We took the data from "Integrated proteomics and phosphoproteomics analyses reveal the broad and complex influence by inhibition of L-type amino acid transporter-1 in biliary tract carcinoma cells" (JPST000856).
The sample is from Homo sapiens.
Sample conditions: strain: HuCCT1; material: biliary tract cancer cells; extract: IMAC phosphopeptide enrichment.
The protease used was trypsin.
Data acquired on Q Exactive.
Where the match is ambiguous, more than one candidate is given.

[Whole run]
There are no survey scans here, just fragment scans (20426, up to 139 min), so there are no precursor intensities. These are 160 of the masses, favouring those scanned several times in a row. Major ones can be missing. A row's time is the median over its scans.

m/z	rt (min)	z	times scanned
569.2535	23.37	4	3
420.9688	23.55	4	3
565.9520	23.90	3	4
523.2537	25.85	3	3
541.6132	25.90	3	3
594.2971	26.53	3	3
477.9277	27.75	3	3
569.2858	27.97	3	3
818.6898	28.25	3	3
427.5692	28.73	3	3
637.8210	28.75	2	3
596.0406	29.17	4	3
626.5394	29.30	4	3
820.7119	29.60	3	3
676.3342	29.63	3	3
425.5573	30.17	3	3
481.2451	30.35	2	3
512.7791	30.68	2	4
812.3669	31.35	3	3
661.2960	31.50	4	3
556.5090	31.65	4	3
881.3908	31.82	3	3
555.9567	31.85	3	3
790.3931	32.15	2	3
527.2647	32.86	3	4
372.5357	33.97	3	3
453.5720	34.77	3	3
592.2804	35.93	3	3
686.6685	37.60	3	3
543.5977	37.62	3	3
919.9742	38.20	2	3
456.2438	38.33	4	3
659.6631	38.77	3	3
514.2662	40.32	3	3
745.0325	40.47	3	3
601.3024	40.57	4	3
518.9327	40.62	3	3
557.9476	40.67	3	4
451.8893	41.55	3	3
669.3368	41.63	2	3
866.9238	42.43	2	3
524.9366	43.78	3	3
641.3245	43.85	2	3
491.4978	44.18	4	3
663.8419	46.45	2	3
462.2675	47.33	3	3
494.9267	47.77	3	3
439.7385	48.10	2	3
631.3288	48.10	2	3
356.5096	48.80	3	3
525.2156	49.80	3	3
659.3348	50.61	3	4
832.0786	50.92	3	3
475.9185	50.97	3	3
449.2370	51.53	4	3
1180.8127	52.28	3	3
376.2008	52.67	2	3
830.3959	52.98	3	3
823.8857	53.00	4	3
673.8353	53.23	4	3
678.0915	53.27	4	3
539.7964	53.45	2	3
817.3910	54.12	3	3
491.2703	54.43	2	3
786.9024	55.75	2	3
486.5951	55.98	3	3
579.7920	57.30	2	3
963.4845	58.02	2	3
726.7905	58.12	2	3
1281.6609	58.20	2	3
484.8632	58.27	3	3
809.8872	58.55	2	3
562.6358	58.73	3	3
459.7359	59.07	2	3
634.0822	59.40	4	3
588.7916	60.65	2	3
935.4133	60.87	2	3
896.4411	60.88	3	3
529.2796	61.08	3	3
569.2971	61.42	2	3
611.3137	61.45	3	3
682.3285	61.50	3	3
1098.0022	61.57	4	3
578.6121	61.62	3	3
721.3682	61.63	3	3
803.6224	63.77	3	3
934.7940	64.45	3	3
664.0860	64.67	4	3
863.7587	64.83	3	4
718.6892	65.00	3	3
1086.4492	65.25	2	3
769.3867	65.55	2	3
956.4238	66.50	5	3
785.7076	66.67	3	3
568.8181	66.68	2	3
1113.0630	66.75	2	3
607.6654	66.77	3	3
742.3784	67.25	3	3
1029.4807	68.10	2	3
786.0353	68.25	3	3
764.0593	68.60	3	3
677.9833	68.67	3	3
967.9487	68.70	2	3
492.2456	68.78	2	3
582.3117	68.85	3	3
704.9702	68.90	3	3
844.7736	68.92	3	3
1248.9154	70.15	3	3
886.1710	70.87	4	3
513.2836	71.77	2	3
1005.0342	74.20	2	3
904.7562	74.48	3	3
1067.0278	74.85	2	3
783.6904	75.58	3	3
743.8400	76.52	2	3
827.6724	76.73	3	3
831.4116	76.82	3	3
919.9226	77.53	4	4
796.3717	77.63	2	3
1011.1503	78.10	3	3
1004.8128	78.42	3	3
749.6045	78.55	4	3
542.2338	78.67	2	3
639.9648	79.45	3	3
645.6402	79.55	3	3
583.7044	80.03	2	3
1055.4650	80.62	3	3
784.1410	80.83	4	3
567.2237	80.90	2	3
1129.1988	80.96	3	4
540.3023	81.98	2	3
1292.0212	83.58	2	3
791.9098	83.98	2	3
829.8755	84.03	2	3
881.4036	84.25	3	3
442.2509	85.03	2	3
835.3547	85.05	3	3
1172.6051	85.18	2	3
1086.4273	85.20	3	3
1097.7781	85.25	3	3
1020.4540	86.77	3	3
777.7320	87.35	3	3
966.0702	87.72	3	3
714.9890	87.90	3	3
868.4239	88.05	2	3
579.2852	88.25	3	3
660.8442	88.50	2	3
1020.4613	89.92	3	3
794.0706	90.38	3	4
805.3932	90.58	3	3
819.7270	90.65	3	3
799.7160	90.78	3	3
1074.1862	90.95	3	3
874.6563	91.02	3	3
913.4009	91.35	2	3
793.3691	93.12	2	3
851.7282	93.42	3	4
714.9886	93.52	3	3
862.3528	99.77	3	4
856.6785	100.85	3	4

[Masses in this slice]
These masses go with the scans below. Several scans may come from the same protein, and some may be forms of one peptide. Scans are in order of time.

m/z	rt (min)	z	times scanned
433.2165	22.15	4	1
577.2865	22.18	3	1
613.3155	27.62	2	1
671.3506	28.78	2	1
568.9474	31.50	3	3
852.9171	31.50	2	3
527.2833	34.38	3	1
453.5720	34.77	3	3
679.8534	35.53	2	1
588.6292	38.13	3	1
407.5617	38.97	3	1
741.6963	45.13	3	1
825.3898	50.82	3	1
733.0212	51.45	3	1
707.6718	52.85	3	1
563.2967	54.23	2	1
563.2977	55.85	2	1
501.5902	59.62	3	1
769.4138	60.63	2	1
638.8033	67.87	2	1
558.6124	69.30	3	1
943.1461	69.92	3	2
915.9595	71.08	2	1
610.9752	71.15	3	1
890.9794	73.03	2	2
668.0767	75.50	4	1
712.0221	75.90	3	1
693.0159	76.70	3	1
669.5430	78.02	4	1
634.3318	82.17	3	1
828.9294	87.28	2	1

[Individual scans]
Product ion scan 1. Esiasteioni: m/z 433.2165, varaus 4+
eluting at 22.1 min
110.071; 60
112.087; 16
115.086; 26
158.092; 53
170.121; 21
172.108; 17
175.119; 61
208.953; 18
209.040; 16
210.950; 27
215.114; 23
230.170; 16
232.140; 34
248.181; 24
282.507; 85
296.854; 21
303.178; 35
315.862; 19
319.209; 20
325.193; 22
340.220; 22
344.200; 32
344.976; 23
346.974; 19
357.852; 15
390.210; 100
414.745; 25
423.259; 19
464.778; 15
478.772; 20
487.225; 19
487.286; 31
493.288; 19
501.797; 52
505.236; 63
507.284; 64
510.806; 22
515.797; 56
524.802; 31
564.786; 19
Ion assignments:
y_4: 390.210
y_5: 505.236
y_1: 175.119
imm(H): 110.071
b_8-H3PO4 2+: 515.797
y_1-NH3: 158.092
y_3: 303.178
y_2: 232.140
b_7-H3PO4 2+: 487.286
y_2-NH3: 215.114
b_3 2+: 340.220
y_5-H2O: 487.225
b_5-H3PO4 2+: 423.259
b_8 2+: 564.786
intact tag: 230.170
imm(R-NH3): 112.087
b_7 3+: 357.852
Proposed sequence: (+229.16)-RHRPS(+79.97)AGGPDSAGR, 99%

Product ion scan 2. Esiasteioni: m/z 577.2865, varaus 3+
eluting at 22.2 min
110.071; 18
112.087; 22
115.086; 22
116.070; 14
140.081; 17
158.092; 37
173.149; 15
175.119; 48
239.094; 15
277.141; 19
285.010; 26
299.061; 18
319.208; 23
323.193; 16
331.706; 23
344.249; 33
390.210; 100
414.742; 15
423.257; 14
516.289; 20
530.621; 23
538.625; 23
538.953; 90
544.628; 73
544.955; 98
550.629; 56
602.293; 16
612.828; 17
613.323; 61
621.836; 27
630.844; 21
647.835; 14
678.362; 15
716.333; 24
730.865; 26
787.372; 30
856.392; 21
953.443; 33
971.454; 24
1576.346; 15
Ion assignments:
y_4: 390.210
parent-H3PO4 3+: 544.628
b_9 2+: 613.323
y_1: 175.119
y_1-NH3: 158.092
y_11-H3PO4: 953.443
y_9: 787.372
b_10-H3PO4 2+: 621.836
y_8: 716.333
b_3-NH3 2+: 331.706
imm(R-NH3): 112.087
y_10-H3PO4: 856.392
imm(H): 110.071
y_6: 602.293
b_5-H3PO4 2+: 423.257
Proposed sequence: (+229.16)-RHRPS(+79.97)AGGPDSAGR, 99%

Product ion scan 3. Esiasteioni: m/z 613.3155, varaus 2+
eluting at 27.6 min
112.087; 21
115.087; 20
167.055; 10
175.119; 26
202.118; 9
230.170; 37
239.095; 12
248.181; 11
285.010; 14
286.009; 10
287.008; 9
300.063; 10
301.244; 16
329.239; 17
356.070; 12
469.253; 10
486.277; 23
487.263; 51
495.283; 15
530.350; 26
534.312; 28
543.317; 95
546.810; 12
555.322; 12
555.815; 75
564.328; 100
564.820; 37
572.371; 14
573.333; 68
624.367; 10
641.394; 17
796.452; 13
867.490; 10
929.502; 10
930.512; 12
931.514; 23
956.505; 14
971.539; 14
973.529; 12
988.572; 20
Ion assignments:
parent-H3PO4 2+: 564.328
y_5: 487.263
intact tag: 230.170
y_1: 175.119
imm(R-NH3): 112.087
b_1: 329.239
b_4-H3PO4: 641.394
a_1: 301.244
b_3: 572.371
y_5-H2O: 469.253
Proposed sequence: (+229.16)-VSRS(+79.97)PGASR, 90% / (+229.16)-VSRSPGAS(+79.97)R, 5%
Localization is not certain.

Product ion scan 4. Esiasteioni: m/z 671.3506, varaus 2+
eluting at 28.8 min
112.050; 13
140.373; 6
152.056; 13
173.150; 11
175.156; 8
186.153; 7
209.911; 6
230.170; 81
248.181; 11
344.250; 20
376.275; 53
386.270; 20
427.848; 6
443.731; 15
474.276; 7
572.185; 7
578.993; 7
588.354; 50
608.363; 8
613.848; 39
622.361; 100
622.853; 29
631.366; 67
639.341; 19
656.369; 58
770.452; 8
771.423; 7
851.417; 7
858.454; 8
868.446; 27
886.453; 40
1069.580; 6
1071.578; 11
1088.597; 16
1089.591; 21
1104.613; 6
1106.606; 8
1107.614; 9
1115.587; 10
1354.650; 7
Ion assignments:
parent-H3PO4 2+: 622.361
intact tag: 230.170
b_4-H3PO4: 656.369
y_1: 376.275
y_3: 588.354
b_6-H3PO4: 868.446
b_1: 386.270
y_6-H3PO4: 858.454
y_2-NH3: 474.276
y_5-H3PO4: 771.423
Proposed sequence: (+229.16)-RSNS(+79.97)PDK(+229.16), 85% / none of these, 15%

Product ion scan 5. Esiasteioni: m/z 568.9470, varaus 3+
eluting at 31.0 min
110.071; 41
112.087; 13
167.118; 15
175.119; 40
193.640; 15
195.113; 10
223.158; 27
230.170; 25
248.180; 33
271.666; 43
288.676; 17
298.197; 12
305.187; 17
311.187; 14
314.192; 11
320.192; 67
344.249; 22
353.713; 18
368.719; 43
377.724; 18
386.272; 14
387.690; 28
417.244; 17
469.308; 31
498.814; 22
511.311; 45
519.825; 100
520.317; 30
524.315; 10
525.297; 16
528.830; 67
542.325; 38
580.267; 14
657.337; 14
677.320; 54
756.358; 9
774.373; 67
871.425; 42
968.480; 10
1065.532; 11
Ion assignments:
b_4-H3PO4 2+: 320.192
y_8: 774.373
y_7: 677.320
b_3-H3PO4 2+: 271.666
b_5-H3PO4 2+: 368.719
y_9: 871.425
y_1: 175.119
b_3-H3PO4: 542.325
y_8 2+: 387.690
intact tag: 230.170
b_6-H3PO4 2+: 417.244
b_1 2+: 193.640
internal PP-CO: 167.118
y_6: 580.267
b_1: 386.272
imm(R-NH3): 112.087
y_11: 1065.532
y_10: 968.480
internal PP: 195.113
y_8-H2O: 756.358
Proposed sequence: (+229.16)-RSS(+79.97)PPPPPSGSSSR, 90% / (+229.16)-RS(+79.97)SPPPPPSGSSSR, 5%
Localization is not certain.

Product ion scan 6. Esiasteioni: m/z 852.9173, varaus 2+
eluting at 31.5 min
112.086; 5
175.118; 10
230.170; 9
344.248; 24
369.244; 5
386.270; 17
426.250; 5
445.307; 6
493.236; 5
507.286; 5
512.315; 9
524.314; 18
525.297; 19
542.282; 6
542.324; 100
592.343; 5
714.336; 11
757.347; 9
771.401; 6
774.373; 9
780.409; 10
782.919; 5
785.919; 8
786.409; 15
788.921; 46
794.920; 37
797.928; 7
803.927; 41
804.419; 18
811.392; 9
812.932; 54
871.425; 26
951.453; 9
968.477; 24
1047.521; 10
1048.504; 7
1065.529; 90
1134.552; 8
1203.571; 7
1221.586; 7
The same neutral mass as scan 5, in a different charge state. Shared peaks include that scan's b_1, y_1, y_8, y_9, y_10 and y_11.
Ion assignments:
b_3-H3PO4: 542.324
y_11: 1065.529
parent-H3PO4 2+: 803.927
y_9: 871.425
y_10: 968.477
b_1: 386.270
y_11-H2O: 1047.521
y_1: 175.118
intact tag: 230.170
y_10-NH3: 951.453
y_8-NH3: 757.347
y_8: 774.373
y_12-H3PO4: 1134.552
y_13-H3PO4: 1221.586
y_11-NH3: 1048.504
a_2: 445.307
imm(R-NH3): 112.086
y_5: 493.236
Proposed sequence: (+229.16)-RSS(+79.97)PPPPPSGSSSR, 98%

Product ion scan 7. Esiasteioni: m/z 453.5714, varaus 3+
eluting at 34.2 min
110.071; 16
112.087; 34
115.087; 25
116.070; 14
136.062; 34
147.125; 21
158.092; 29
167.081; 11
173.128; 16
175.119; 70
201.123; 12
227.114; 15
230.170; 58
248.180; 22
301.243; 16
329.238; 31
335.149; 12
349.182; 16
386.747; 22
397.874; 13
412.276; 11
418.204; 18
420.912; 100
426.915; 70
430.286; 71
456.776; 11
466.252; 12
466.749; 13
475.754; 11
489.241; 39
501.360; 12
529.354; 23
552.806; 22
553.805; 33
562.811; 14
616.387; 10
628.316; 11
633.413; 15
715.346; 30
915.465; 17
Ion assignments:
parent-H3PO4 3+: 420.912
b_2: 430.286
y_1: 175.119
intact tag: 230.170
y_5-H3PO4: 489.241
imm(R-NH3): 112.087
b_1: 329.238
y_1-NH3: 158.092
b_3: 529.354
b_5 2+: 386.747
y_4-H3PO4: 418.204
y_3: 349.182
a_1: 301.243
internal TV-CO: 173.128
y_9-H3PO4 2+: 466.749
a_3: 501.360
internal TV: 201.123
b_2-H2O: 412.276
b_7-H3PO4 2+: 456.776
b_4: 616.387
Proposed sequence: (+229.16)-VTVSRAS(+79.97)SSR, 98%

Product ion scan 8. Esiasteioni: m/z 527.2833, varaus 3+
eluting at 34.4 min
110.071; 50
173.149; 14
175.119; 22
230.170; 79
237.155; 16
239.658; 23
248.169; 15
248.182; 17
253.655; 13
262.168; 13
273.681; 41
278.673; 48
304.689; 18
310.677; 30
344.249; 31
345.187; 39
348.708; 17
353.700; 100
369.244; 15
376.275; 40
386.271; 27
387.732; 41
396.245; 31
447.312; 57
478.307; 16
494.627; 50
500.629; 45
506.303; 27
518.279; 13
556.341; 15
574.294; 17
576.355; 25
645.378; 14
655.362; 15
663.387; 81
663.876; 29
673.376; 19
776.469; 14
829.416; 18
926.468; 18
Ion assignments:
b_4-H3PO4 2+: 353.700
y_4: 663.387
intact tag: 230.170
y_2: 447.312
imm(H): 110.071
parent-H3PO4 3+: 494.627
y_1: 376.275
b_3-NH3 2+: 310.677
b_1: 386.271
b_2-NH3: 506.303
y_3: 576.355
y_5: 776.469
y_4-H2O: 645.378
b_7-H3PO4 2+: 518.279
b_2 2+: 262.168
b_2-NH3 2+: 253.655
Proposed sequence: (+229.16)-RHNS(+79.97)ISEAK(+229.16), 99%

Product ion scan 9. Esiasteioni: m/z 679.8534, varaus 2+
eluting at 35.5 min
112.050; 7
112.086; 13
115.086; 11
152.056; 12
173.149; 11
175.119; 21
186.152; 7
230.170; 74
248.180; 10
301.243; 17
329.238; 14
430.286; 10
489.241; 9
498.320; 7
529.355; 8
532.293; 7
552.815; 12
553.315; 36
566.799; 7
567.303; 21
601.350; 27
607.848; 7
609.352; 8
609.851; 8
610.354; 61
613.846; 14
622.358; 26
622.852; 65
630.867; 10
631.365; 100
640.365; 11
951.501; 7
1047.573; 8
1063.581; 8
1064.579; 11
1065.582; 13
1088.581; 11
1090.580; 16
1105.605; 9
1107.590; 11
Ion assignments:
intact tag: 230.170
y_1: 175.119
a_1: 301.243
b_1: 329.238
imm(R-NH3): 112.086
parent-H3PO4 2+: 630.867
b_2: 430.286
y_5-H3PO4: 489.241
b_3: 529.355
Proposed sequence: (+229.16)-VTVSRASSS(+79.97)R, 30% / (+229.16)-VTVSRASS(+79.97)SR, 30% / (+229.16)-VTVSRAS(+79.97)SSR, 25% / (+229.16)-VTVS(+79.97)RASSSR, 5%
Localization is not certain.

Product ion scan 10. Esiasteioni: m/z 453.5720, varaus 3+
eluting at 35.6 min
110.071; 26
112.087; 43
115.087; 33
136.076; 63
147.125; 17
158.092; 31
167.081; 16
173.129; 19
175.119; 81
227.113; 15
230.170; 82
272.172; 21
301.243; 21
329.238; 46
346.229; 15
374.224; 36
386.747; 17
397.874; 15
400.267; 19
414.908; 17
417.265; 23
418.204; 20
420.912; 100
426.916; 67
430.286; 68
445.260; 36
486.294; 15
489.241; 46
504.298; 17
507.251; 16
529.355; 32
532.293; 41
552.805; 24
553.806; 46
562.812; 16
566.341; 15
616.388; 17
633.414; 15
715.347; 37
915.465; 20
The same precursor as scan 7. A modification may sit on another residue here, which would move the fragments between the two sites. Shared peaks include scan 7's b_1, b_2, b_3, b_4, b_5 2+ and y_1.
Ion assignments:
parent-H3PO4 3+: 420.912
intact tag: 230.170
y_1: 175.119
b_2: 430.286
y_5-H3PO4: 489.241
b_1: 329.238
imm(R-NH3): 112.087
b_3: 529.355
y_1-NH3: 158.092
a_1: 301.243
y_4-H3PO4: 418.204
b_4: 616.388
b_5 2+: 386.747
Proposed sequence: (+229.16)-VTVSRASSS(+79.97)R, 65% / (+229.16)-VTVSRASS(+79.97)SR, 15% / (+229.16)-VTVSRAS(+79.97)SSR, 15%
Localization is not certain.

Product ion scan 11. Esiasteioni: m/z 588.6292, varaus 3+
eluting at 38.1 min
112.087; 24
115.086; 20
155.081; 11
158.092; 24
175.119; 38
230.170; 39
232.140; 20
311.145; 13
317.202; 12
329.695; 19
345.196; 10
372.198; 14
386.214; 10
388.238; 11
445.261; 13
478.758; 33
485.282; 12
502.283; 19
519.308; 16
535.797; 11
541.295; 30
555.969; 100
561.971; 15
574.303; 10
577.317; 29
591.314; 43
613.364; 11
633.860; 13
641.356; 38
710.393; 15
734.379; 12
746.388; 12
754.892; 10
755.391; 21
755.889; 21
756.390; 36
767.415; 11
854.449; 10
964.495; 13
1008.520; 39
Ion assignments:
parent-H3PO4 3+: 555.969
b_11 2+: 591.314
y_11-H3PO4: 1008.520
intact tag: 230.170
b_5-NH3: 641.356
y_1: 175.119
b_9 2+: 478.758
y_1-NH3: 158.092
imm(R-NH3): 112.087
y_2: 232.140
b_4: 502.283
b_5 2+: 329.695
y_7-H3PO4: 710.393
y_4-H3PO4: 372.198
b_3: 445.261
y_5-H3PO4: 485.282
b_15-H3PO4 2+: 746.388
b_1: 317.202
y_8-H3PO4: 767.415
b_2: 388.238
internal PG: 155.081
y_9-H3PO4: 854.449
Proposed sequence: (+229.16)-SAGGRPGSGPQLGT(+79.97)GR, 99%

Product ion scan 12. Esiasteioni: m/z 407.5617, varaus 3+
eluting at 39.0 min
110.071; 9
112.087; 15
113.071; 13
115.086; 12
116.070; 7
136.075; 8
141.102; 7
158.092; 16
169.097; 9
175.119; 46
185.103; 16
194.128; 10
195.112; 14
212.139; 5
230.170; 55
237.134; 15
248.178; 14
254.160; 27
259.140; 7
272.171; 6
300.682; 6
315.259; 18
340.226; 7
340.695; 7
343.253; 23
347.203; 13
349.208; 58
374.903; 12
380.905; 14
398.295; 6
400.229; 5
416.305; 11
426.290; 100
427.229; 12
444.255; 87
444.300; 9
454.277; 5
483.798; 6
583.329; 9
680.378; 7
Ion assignments:
b_2-H3PO4: 426.290
y_4: 444.255
y_6 2+: 349.208
intact tag: 230.170
y_1: 175.119
internal PR: 254.160
b_1: 343.253
a_1: 315.259
y_1-NH3: 158.092
imm(R-NH3): 112.087
y_3: 347.203
y_4-NH3: 427.229
parent-H3PO4 3+: 374.903
internal PA: 169.097
y_5-NH3: 583.329
y_2-NH3: 259.140
b_4-H3PO4 2+: 340.226
y_6-NH3 2+: 340.695
y_6-NH3: 680.378
internal PA-CO: 141.102
y_5 2+: 300.682
Proposed sequence: (+229.16)-LT(+79.97)PRPATR, 99%

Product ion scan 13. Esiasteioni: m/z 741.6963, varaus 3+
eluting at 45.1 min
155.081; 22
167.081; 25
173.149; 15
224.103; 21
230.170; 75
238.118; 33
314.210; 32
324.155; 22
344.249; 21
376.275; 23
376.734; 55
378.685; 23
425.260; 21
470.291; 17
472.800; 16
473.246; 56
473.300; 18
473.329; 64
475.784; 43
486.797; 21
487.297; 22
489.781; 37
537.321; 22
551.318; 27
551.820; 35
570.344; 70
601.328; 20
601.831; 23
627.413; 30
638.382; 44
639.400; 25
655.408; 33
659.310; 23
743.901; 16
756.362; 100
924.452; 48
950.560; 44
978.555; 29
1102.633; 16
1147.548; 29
Ion assignments:
y_8: 756.362
intact tag: 230.170
y_5: 473.246
b_5 2+: 376.734
y_10: 924.452
b_4-NH3: 638.382
a_7: 950.560
b_7 2+: 489.781
b_4: 655.408
a_4: 627.413
b_7: 978.555
y_13-H3PO4: 1147.548
y_7: 659.310
y_8 2+: 378.685
b_10-H3PO4 2+ M+1: 601.831
internal PG: 155.081
internal PPE: 324.155
b_6 2+: 425.260
b_10-H3PO4 2+: 601.328
b_2-NH3: 470.291
Proposed sequence: (+229.16)-RTPAPPEPGS(+79.97)PAPGEGPSGR, 90%

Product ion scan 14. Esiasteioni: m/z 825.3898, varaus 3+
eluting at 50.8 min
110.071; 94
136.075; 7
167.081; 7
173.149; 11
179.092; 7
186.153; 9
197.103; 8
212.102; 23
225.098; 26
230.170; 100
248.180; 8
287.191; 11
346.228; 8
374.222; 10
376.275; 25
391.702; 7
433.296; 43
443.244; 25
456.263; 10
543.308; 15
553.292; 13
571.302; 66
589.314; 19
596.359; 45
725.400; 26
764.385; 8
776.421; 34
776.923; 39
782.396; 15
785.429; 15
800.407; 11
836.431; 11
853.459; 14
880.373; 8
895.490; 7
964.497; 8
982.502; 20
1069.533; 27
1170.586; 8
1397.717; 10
Ion assignments:
intact tag: 230.170
imm(H): 110.071
b_4-H3PO4: 571.302
y_3: 596.359
y_2: 433.296
y_7: 1069.533
y_4: 725.400
internal SH: 225.098
y_1: 376.275
b_3-H3PO4: 443.244
internal PN: 212.102
y_6: 982.502
b_6-H3PO4: 782.396
y_5: 853.459
b_1: 287.191
y_5-NH3: 836.431
b_2: 374.222
internal SH-CO: 197.103
a_2: 346.228
b_6: 880.373
y_6-H2O: 964.497
b_10-H3PO4: 1170.586
imm(Y): 136.075
Proposed sequence: (+229.16)-GSS(+79.97)QPNLSTSHSEQEYGK(+229.16), 90%

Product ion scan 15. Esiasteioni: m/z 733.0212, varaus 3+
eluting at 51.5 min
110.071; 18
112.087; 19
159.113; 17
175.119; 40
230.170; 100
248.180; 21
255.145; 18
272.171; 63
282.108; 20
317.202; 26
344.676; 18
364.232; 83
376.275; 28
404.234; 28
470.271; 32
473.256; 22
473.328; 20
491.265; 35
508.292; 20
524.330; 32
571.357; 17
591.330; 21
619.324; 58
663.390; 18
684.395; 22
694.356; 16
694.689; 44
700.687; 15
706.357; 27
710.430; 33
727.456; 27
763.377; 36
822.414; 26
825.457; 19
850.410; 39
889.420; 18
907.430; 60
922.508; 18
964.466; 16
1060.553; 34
Ion assignments:
intact tag: 230.170
y_6 2+: 364.232
y_2: 272.171
b_8: 907.430
b_4: 619.324
y_1: 175.119
b_7: 850.410
b_6: 763.377
b_3: 491.265
y_6-NH3: 710.430
y_4-NH3: 524.330
y_8 2+: 470.271
b_2: 404.234
y_6: 727.456
b_5: 706.357
b_1: 317.202
a_7: 822.414
b_3-H2O: 473.256
a_4: 591.330
imm(R-NH3): 112.087
y_7-NH3: 825.457
y_2-NH3: 255.145
y_8-NH3: 922.508
b_8-H2O: 889.420
Proposed sequence: (+229.16)-SSSQSGSGPSS(+79.97)PDSVLRPR, 70% / (+229.16)-SSSQSGSGPS(+79.97)SPDSVLRPR, 25%
Localization is not certain.

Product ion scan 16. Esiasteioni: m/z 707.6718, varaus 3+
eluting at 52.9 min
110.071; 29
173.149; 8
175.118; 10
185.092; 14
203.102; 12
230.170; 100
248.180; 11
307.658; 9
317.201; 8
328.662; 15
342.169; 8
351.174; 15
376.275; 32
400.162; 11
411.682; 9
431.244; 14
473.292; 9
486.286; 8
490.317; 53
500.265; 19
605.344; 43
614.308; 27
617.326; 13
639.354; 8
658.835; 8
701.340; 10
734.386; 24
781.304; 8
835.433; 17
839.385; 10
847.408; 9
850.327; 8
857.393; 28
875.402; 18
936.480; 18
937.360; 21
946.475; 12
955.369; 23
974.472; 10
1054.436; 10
Ion assignments:
intact tag: 230.170
y_2: 490.317
y_3: 605.344
y_1: 376.275
b_4-H3PO4: 614.308
y_4: 734.386
b_7-H2O: 955.369
b_3-H3PO4: 500.265
b_7-H3PO4: 875.402
y_6: 936.480
y_5: 835.433
internal TT-H2O: 185.092
b_2: 431.244
internal TT: 203.102
b_8-H2O: 1054.436
b_8-H3PO4: 974.472
b_5-H3PO4: 701.340
y_2-NH3: 473.292
b_5-H2O: 781.304
b_1: 317.201
Proposed sequence: (+229.16)-SNS(+79.97)NSSSVITTEDNK(+229.16), 90%

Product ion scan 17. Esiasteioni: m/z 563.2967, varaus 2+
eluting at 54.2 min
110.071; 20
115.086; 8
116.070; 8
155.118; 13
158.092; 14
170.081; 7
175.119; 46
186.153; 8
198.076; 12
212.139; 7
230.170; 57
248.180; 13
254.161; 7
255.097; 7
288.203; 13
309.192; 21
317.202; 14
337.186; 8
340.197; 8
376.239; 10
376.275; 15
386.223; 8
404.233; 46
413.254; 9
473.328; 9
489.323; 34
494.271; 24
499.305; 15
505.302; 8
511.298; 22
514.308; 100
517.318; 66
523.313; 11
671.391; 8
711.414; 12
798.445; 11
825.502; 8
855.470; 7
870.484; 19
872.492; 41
Ion assignments:
parent-H3PO4 2+: 514.308
b_3: 517.318
intact tag: 230.170
b_2: 404.233
y_1: 175.119
a_3: 489.323
y_5-H3PO4: 511.298
b_3-H2O: 499.305
b_1: 317.202
y_1-NH3: 158.092
y_2: 288.203
y_7-H3PO4: 711.414
a_2: 376.239
b_2-H2O: 386.223
b_5: 671.391
Proposed sequence: (+229.16)-SSLPGS(+79.97)LR, 99%

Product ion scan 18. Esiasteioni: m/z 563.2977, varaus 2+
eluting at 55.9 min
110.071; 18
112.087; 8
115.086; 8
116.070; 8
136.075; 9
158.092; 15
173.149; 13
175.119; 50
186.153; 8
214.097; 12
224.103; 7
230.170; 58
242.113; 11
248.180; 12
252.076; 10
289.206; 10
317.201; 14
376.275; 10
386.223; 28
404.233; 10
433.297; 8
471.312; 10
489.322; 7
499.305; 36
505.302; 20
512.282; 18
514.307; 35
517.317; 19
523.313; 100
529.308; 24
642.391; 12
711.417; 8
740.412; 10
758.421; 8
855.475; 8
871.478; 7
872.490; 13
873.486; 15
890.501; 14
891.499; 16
Ion assignments:
intact tag: 230.170
y_1: 175.119
b_3-H3PO4: 499.305
parent-H3PO4 2+: 514.307
b_2-H3PO4: 386.223
y_5: 529.308
y_5-NH3: 512.282
y_1-NH3: 158.092
b_1: 317.201
y_6: 642.391
internal PGS: 242.113
a_1: 289.206
b_6-H3PO4: 740.412
y_7-H3PO4: 711.417
imm(R-NH3): 112.087
internal PGS-H2O: 224.103
Proposed sequence: (+229.16)-SS(+79.97)LPGSLR, 98%

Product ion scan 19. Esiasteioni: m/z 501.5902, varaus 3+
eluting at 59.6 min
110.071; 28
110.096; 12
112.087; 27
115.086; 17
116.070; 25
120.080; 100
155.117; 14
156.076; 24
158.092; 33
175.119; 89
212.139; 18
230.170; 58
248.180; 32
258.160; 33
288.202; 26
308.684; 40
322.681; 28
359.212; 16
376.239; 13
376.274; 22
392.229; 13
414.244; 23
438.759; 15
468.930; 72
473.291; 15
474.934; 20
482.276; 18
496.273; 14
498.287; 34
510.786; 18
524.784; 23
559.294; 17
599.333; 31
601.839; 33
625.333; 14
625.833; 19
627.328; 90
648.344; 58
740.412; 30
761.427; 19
Ion assignments:
imm(F): 120.080
b_3-NH3: 627.328
y_1: 175.119
parent-H3PO4 3+: 468.930
intact tag: 230.170
y_6-H3PO4: 648.344
b_2-NH3: 498.287
b_2 2+: 258.160
y_1-NH3: 158.092
b_4-NH3: 740.412
b_3 2+: 322.681
imm(R-NH3): 112.087
y_2: 288.202
b_7 2+: 524.784
y_4-H3PO4: 414.244
y_7-H3PO4: 761.427
b_8-H3PO4 2+: 559.294
b_1: 359.212
b_6 2+: 496.273
Proposed sequence: (+229.16)-EREIFSGS(+79.97)LR, 98%

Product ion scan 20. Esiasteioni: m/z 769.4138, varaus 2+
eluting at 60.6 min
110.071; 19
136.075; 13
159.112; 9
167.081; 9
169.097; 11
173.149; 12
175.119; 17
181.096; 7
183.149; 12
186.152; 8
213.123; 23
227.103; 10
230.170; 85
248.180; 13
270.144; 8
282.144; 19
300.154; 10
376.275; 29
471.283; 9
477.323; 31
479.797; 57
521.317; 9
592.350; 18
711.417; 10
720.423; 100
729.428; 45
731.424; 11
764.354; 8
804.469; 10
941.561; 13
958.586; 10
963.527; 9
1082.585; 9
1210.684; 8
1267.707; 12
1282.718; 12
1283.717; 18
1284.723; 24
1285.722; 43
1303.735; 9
Ion assignments:
parent-H3PO4 2+: 720.423
intact tag: 230.170
y_6 2+: 479.797
y_2: 477.323
y_1: 376.275
b_2: 213.123
b_3-H2O: 282.144
y_3: 592.350
y_6-NH3: 941.561
y_4-NH3: 731.424
y_6: 958.586
b_3: 300.154
b_9-H3PO4: 963.527
y_6-NH3 2+: 471.283
y_7-H3PO4 2+: 521.317
Proposed sequence: (+42.01)-AVSVT(+79.97)PIRDTK(+229.16), 99%

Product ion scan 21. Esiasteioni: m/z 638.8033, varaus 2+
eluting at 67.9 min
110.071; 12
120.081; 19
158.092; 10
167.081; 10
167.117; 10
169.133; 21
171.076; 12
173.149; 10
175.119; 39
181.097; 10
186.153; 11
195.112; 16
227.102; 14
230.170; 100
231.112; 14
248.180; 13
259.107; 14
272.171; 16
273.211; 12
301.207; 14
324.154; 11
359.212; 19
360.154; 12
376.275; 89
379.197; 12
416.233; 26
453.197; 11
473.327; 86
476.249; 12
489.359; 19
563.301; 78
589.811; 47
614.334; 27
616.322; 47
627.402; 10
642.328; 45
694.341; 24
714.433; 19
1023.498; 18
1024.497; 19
Ion assignments:
intact tag: 230.170
b_3: 563.301
y_5-H3PO4: 616.322
parent-H3PO4 2+: 589.811
y_1: 175.119
b_4: 694.341
imm(F): 120.081
b_1: 301.207
a_1: 273.211
y_1-NH3: 158.092
Proposed sequence: (+229.16)-AFDMIS(+79.97)QR, 98%

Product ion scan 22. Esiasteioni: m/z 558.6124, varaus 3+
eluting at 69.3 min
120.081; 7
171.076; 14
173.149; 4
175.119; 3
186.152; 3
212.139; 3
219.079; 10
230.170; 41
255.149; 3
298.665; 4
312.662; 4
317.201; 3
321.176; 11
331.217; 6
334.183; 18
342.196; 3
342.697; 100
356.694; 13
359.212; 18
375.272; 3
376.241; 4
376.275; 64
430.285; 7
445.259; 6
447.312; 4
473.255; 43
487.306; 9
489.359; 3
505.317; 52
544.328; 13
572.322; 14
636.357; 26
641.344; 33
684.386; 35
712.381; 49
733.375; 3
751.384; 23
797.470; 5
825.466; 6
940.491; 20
Ion assignments:
y_1: 376.275
y_2: 505.317
b_5-H3PO4: 712.381
b_2: 473.255
intact tag: 230.170
b_4-H3PO4: 641.344
y_3: 636.357
y_4: 751.384
b_7-H3PO4: 940.491
b_1: 359.212
b_3: 572.322
a_3: 544.328
y_2-H2O: 487.306
b_6-H3PO4: 825.466
a_2: 445.259
a_1: 331.217
y_4-H2O: 733.375
Proposed sequence: (+229.16)-ENVS(+79.97)ALDMEK(+229.16), 99%

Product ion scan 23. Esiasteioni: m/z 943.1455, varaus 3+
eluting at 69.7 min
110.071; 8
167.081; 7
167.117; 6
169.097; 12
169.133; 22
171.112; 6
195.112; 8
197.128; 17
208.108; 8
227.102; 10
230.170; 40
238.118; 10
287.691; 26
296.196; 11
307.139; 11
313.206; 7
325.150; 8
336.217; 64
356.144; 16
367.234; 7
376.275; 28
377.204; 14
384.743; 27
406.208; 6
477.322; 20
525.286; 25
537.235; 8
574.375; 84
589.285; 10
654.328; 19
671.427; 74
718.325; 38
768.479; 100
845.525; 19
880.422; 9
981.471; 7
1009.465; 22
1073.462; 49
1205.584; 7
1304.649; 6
Ion assignments:
y_5: 768.479
y_3: 574.375
y_4: 671.427
y_4 2+: 336.217
b_7: 1073.462
intact tag: 230.170
b_4: 718.325
y_1: 376.275
y_5 2+: 384.743
y_3 2+: 287.691
b_3-CH4SO: 525.286
b_7-CH4SO: 1009.465
internal PV-CO: 169.133
y_2: 477.322
b_4-CH4SO: 654.328
internal PV: 197.128
internal EPE: 356.144
b_1: 377.204
internal PA: 169.097
internal PVV: 296.196
b_3: 589.285
internal EP: 227.102
b_6-CH4SO: 880.422
internal PP: 195.112
internal PVVA: 367.234
b_9-CH4SO: 1205.584
internal PP-CO: 167.117
b_10-CH4SO: 1304.649
internal VA: 171.112
Proposed sequence: (+229.16)-M(+15.99)PDEPEEPVVAVSS(+79.97)PAVPPPTK(+229.16), 65% / (+229.16)-M(+15.99)PDEPEEPVVAVS(+79.97)SPAVPPPTK(+229.16), 25%
Localization is not certain.

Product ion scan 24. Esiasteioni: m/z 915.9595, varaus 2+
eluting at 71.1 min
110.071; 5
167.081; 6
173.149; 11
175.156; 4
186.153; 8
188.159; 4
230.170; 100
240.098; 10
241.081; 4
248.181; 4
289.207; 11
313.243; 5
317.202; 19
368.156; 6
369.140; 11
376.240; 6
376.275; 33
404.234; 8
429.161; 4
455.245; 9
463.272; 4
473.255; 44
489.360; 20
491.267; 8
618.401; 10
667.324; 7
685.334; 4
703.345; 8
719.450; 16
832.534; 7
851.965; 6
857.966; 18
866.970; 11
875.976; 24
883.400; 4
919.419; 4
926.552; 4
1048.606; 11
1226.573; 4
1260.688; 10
Ion assignments:
intact tag: 230.170
b_3-H3PO4: 473.255
y_1: 376.275
y_2: 489.360
b_1: 317.202
y_4: 719.450
parent-H3PO4 2+: 866.970
a_1: 289.207
y_7: 1048.606
y_3: 618.401
y_9: 1260.688
b_2: 404.234
y_5: 832.534
a_2: 376.240
internal PDSE: 429.161
b_5-H3PO4: 685.334
Proposed sequence: (+229.16)-SSS(+79.97)PDSEITELK(+229.16), 90% / (+229.16)-SSSPDS(+79.97)EITELK(+229.16), 5%
Localization is not certain.

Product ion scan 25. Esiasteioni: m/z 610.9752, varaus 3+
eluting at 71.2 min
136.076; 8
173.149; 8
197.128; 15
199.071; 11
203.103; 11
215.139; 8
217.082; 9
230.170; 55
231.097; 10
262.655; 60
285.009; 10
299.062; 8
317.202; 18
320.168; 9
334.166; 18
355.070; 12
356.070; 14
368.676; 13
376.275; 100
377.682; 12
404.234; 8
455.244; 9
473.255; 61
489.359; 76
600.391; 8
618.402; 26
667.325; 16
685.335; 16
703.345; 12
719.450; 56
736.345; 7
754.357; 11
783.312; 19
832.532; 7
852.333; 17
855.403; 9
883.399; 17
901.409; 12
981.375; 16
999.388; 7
Same neutral mass as scan 24, in a different charge state and at about the same time. Shared peaks include that scan's b_1, b_2, y_1, y_2, y_3, y_4 and y_5.
Ion assignments:
y_1: 376.275
y_2: 489.359
b_3-H3PO4: 473.255
y_4: 719.450
intact tag: 230.170
y_3: 618.402
b_5: 783.312
b_1: 317.202
b_6-H2O: 852.333
b_7-H2O: 981.375
b_5-H3PO4: 685.335
internal IT-H2O: 197.128
b_7-H3PO4: 901.409
internal SE-H2O: 199.071
internal TE-CO: 203.103
internal TE: 231.097
internal SE: 217.082
y_3-H2O: 600.391
b_2: 404.234
internal IT: 215.139
y_5: 832.532
b_7: 999.388
Proposed sequence: (+229.16)-SSS(+79.97)PDSEITELK(+229.16), 98%

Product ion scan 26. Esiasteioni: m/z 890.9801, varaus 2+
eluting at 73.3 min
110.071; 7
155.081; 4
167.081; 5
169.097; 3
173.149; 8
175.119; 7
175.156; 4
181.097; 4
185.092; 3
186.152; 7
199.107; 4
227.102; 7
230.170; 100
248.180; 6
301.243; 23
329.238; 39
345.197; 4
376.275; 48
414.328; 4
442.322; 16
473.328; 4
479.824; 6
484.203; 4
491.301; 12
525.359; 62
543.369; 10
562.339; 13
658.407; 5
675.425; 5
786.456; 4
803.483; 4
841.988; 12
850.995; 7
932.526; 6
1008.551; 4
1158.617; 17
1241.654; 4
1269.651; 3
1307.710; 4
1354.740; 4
Ion assignments:
intact tag: 230.170
b_3-H3PO4: 525.359
y_1: 376.275
b_1: 329.238
a_1: 301.243
y_8: 1158.617
b_2: 442.322
y_3: 562.339
y_2: 491.301
parent-H3PO4 2+: 841.988
internal PE: 227.102
y_6: 932.526
y_4: 675.425
internal PEEQ: 484.203
y_10-H3PO4: 1354.740
a_2: 414.328
y_5: 803.483
y_9-H3PO4: 1241.654
internal PE-CO: 199.107
y_5-NH3: 786.456
b_7-H3PO4: 1008.551
b_10-H3PO4: 1307.710
Proposed sequence: (+229.16)-VLT(+79.97)PEEQLADK(+229.16), 99%

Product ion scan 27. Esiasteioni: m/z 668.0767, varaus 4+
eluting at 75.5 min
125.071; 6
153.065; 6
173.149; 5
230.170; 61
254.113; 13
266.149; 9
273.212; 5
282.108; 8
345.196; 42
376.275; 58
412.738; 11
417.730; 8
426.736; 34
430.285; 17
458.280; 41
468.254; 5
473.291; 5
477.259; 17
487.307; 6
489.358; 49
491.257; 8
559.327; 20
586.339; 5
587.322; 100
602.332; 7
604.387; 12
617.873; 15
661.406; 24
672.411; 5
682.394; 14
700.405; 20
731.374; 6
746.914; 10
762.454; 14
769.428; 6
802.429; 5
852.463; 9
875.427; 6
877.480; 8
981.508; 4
Ion assignments:
b_3: 587.322
intact tag: 230.170
y_1: 376.275
y_2: 489.358
b_1: 345.196
b_2: 458.280
y_4: 661.406
b_4: 700.405
a_3: 559.327
a_2: 430.285
y_7 2+: 617.873
y_8 2+: 682.394
y_5: 762.454
y_3: 604.387
y_9 2+: 746.914
y_6: 877.480
internal EK(+229.16)D: 602.332
internal EEK(+229.16)D: 731.374
b_5-H3PO4: 769.428
internal EK(+229.16): 487.307
internal K(+229.16)D: 473.291
y_10-H2O 2+: 802.429
a_4: 672.411
Proposed sequence: (+229.16)-DIEIS(+79.97)T(+79.97)EEEK(+229.16)DTGDLK(+229.16), 99%

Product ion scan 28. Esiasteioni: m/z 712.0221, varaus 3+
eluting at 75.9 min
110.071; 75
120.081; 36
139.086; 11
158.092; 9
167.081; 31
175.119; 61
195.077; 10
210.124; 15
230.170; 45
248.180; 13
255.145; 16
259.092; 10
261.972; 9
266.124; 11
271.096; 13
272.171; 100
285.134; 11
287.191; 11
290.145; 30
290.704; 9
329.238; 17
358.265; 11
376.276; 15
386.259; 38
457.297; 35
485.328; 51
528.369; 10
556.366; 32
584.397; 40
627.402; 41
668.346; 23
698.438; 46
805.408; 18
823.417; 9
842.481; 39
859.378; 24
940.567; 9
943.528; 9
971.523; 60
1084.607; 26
Ion assignments:
y_2: 272.171
imm(H): 110.071
y_1: 175.119
b_7: 971.523
b_3: 485.328
intact tag: 230.170
b_4: 584.397
b_6: 842.481
b_2: 386.259
imm(F): 120.081
b_8: 1084.607
y_6-H3PO4: 668.346
y_7-H3PO4: 805.408
y_2-NH3: 255.145
internal FH: 285.134
b_1: 287.191
a_2: 358.265
internal HQ: 266.124
internal EE: 259.092
a_7: 943.528
y_1-NH3: 158.092
Proposed sequence: (+229.16)-GVVVEEELFHQQGT(+79.97)PR, 99%

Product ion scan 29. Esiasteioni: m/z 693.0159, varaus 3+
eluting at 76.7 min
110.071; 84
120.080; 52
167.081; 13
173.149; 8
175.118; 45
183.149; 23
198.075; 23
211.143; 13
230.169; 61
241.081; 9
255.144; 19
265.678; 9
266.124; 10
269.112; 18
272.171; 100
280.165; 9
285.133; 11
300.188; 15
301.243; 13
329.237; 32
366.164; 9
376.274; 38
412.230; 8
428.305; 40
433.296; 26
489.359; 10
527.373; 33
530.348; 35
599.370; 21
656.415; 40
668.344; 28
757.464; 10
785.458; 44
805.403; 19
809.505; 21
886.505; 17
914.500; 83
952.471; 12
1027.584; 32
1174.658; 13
Relative to scan 28, this peptide measures about 57.02 Da lighter. Recurring here: that scan's y_1 and y_2. Shifted by that mass: scan 28's b_2 to 329.237 (b_1 here), b_3 to 428.305 (b_2 here), b_4 to 527.373 (b_3 here), b_6 to 785.458 (b_5 here), b_7 to 914.500 (b_6 here).
Ion assignments:
y_2: 272.171
imm(H): 110.071
b_6: 914.500
intact tag: 230.169
imm(F): 120.080
y_1: 175.118
b_5: 785.458
b_4: 656.415
b_2: 428.305
b_3: 527.373
b_1: 329.237
b_7: 1027.584
y_6-H3PO4: 668.344
y_7-H3PO4: 805.403
y_2-NH3: 255.144
a_6: 886.505
b_8: 1174.658
a_1: 301.243
y_8-H3PO4: 952.471
internal FH: 285.133
internal HQ: 266.124
a_5: 757.464
y_4-H3PO4: 412.230
Proposed sequence: (+229.16)-VVVEEELFHQQGT(+79.97)PR, 99%

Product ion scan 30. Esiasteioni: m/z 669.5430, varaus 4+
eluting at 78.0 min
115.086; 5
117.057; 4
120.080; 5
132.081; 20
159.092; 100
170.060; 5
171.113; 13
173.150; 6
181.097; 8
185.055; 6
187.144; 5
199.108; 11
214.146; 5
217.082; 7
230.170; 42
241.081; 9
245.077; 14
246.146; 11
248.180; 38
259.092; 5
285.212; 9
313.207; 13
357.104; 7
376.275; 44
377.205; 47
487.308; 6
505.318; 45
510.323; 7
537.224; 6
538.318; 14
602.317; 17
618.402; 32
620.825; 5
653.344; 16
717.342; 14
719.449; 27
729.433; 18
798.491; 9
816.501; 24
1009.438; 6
Ion assignments:
imm(W): 159.092
b_1: 377.205
y_2: 505.318
y_1: 376.275
intact tag: 230.170
y_3: 618.402
y_4: 719.449
y_5: 816.501
b_3: 602.317
b_4-CH4SO: 653.344
b_3-CH4SO: 538.318
b_4: 717.342
internal DE: 245.077
internal PT-CO: 171.113
internal PT: 199.108
y_5-H2O: 798.491
internal EE-H2O: 241.081
internal PT-H2O: 181.097
internal DE-CO: 217.082
y_2-H2O: 487.308
internal EE: 259.092
Proposed sequence: (+229.16)-M(+15.99)PQDGS(+79.97)DDEDEEWPTLEK(+229.16), 90%

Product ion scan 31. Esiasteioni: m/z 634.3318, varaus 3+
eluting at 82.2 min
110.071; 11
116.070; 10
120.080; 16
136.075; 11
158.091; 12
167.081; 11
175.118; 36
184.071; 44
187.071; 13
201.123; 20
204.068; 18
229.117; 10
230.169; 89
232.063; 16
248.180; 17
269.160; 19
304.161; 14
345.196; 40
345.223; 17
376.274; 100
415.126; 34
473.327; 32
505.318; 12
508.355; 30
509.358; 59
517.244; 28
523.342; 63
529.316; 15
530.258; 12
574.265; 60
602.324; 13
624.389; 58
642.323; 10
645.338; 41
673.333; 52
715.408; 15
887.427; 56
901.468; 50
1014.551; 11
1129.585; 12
Ion assignments:
intact tag: 230.169
b_4: 574.265
b_7: 887.427
b_5: 673.333
y_8: 901.468
a_5: 645.338
b_1: 345.196
y_1: 175.118
b_3: 517.244
y_3: 345.223
y_6: 715.408
y_5: 602.324
y_1-NH3: 158.091
y_10: 1129.585
y_9: 1014.551
Proposed sequence: (+229.16)-N(+0.98)GDGVVDIGELQEGLR, 99%

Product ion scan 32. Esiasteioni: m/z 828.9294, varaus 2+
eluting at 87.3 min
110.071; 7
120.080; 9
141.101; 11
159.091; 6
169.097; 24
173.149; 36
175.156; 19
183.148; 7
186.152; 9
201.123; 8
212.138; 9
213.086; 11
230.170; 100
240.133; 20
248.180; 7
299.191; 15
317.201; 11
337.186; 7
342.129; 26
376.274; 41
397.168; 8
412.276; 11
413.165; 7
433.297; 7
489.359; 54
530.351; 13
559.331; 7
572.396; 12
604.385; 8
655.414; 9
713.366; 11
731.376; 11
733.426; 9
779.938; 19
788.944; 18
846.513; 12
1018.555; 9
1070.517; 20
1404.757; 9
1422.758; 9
Ion assignments:
intact tag: 230.170
y_2: 489.359
y_1: 376.274
b_8-H3PO4: 1070.517
parent-H3PO4 2+: 779.938
y_5: 846.513
b_5-H3PO4: 713.366
b_2-H3PO4: 412.276
y_4: 733.426
y_7: 1018.555
y_3: 604.385
b_1: 397.168
Proposed sequence: (+229.16)-S(+79.97)LEGDLEDLK(+229.16), 99%

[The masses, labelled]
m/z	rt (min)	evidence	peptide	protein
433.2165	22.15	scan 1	(+229.16)-RHRPS(+79.97)AGGPDSAGR	PLCB3
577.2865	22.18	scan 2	(+229.16)-RHRPS(+79.97)AGGPDSAGR	PLCB3
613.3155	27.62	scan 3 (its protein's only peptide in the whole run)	(+229.16)-VSRS(+79.97)PGASR (site uncertain)	SFSWAP (rests on one peptide)
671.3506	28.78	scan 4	(+229.16)-RSNS(+79.97)PDK(+229.16)	CCDC6
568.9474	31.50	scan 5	(+229.16)-RSS(+79.97)PPPPPSGSSSR (site uncertain)	ZNF318
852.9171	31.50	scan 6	(+229.16)-RSS(+79.97)PPPPPSGSSSR	ZNF318
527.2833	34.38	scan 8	(+229.16)-RHNS(+79.97)ISEAK(+229.16)	PLCB3
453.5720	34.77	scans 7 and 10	(+229.16)-VTVSRAS(+79.97)SSR	LMNB1
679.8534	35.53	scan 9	(+229.16)-VTVSRASSS(+79.97)R (site uncertain)	LMNB1
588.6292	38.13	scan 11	(+229.16)-SAGGRPGSGPQLGT(+79.97)GR	GIPC1
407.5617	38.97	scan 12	(+229.16)-LT(+79.97)PRPATR	NUP98
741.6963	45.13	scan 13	(+229.16)-RTPAPPEPGS(+79.97)PAPGEGPSGR	TFPT
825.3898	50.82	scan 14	(+229.16)-GSS(+79.97)QPNLSTSHSEQEYGK(+229.16)	EPN2 (or a close relative)
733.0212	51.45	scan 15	(+229.16)-SSSQSGSGPSS(+79.97)PDSVLRPR (site uncertain)	LRCH4
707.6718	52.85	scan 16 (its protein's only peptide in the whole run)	(+229.16)-SNS(+79.97)NSSSVITTEDNK(+229.16)	FILIP1L (rests on one peptide)
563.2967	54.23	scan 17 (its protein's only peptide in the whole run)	(+229.16)-SSLPGS(+79.97)LR	C6orf132 (rests on one peptide)
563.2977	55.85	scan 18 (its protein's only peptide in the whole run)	(+229.16)-SS(+79.97)LPGSLR	C6orf132 (rests on one peptide)
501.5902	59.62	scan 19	(+229.16)-EREIFSGS(+79.97)LR	CRYBG3
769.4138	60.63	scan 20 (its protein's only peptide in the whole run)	(+42.01)-AVSVT(+79.97)PIRDTK(+229.16)	MBNL1 (rests on one peptide)
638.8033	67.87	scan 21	(+229.16)-AFDMIS(+79.97)QR	GIPC1
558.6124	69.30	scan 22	(+229.16)-ENVS(+79.97)ALDMEK(+229.16)	PNN
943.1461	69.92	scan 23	(+229.16)-M(+15.99)PDEPEEPVVAVSS(+79.97)PAVPPPTK(+229.16) (site uncertain)	BRD4
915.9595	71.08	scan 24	(+229.16)-SSS(+79.97)PDSEITELK(+229.16) (site uncertain)	CTPS1
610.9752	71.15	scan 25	(+229.16)-SSS(+79.97)PDSEITELK(+229.16)	CTPS1
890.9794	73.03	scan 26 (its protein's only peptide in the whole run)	(+229.16)-VLT(+79.97)PEEQLADK(+229.16)	EIF3J (rests on one peptide)
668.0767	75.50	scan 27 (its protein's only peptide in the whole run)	(+229.16)-DIEIS(+79.97)T(+79.97)EEEK(+229.16)DTGDLK(+229.16)	LARP7 (rests on one peptide)
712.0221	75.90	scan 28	(+229.16)-GVVVEEELFHQQGT(+79.97)PR	LMNB1
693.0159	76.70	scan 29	(+229.16)-VVVEEELFHQQGT(+79.97)PR	LMNB1
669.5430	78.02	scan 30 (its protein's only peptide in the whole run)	(+229.16)-M(+15.99)PQDGS(+79.97)DDEDEEWPTLEK(+229.16)	BYSL (rests on one peptide)
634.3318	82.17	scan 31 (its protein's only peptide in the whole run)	(+229.16)-N(+0.98)GDGVVDIGELQEGLR	SLC25A24 (rests on one peptide)
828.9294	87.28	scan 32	(+229.16)-S(+79.97)LEGDLEDLK(+229.16)	LMNB1

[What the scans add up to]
- Scans 1, 2 and 8: 2 peptides of 1-phosphatidylinositol 4,5-bisphosphate phosphodiesterase beta-3 (PLCB3, Q01970). These scans cover residues 470-483 and 1102-1110 of its 1234 residues.
- Scans 7, 9, 10, 28, 29 and 32: 4 peptides of Lamin-B1 (LMNB1, P20700). These scans cover residues 158-167, 398-407 and 562-577 of its 586 residues.
- Scans 11 and 21: 2 peptides of PDZ domain-containing protein GIPC1 (GIPC1, O14908). These scans cover residues 217-240 of its 333 residues.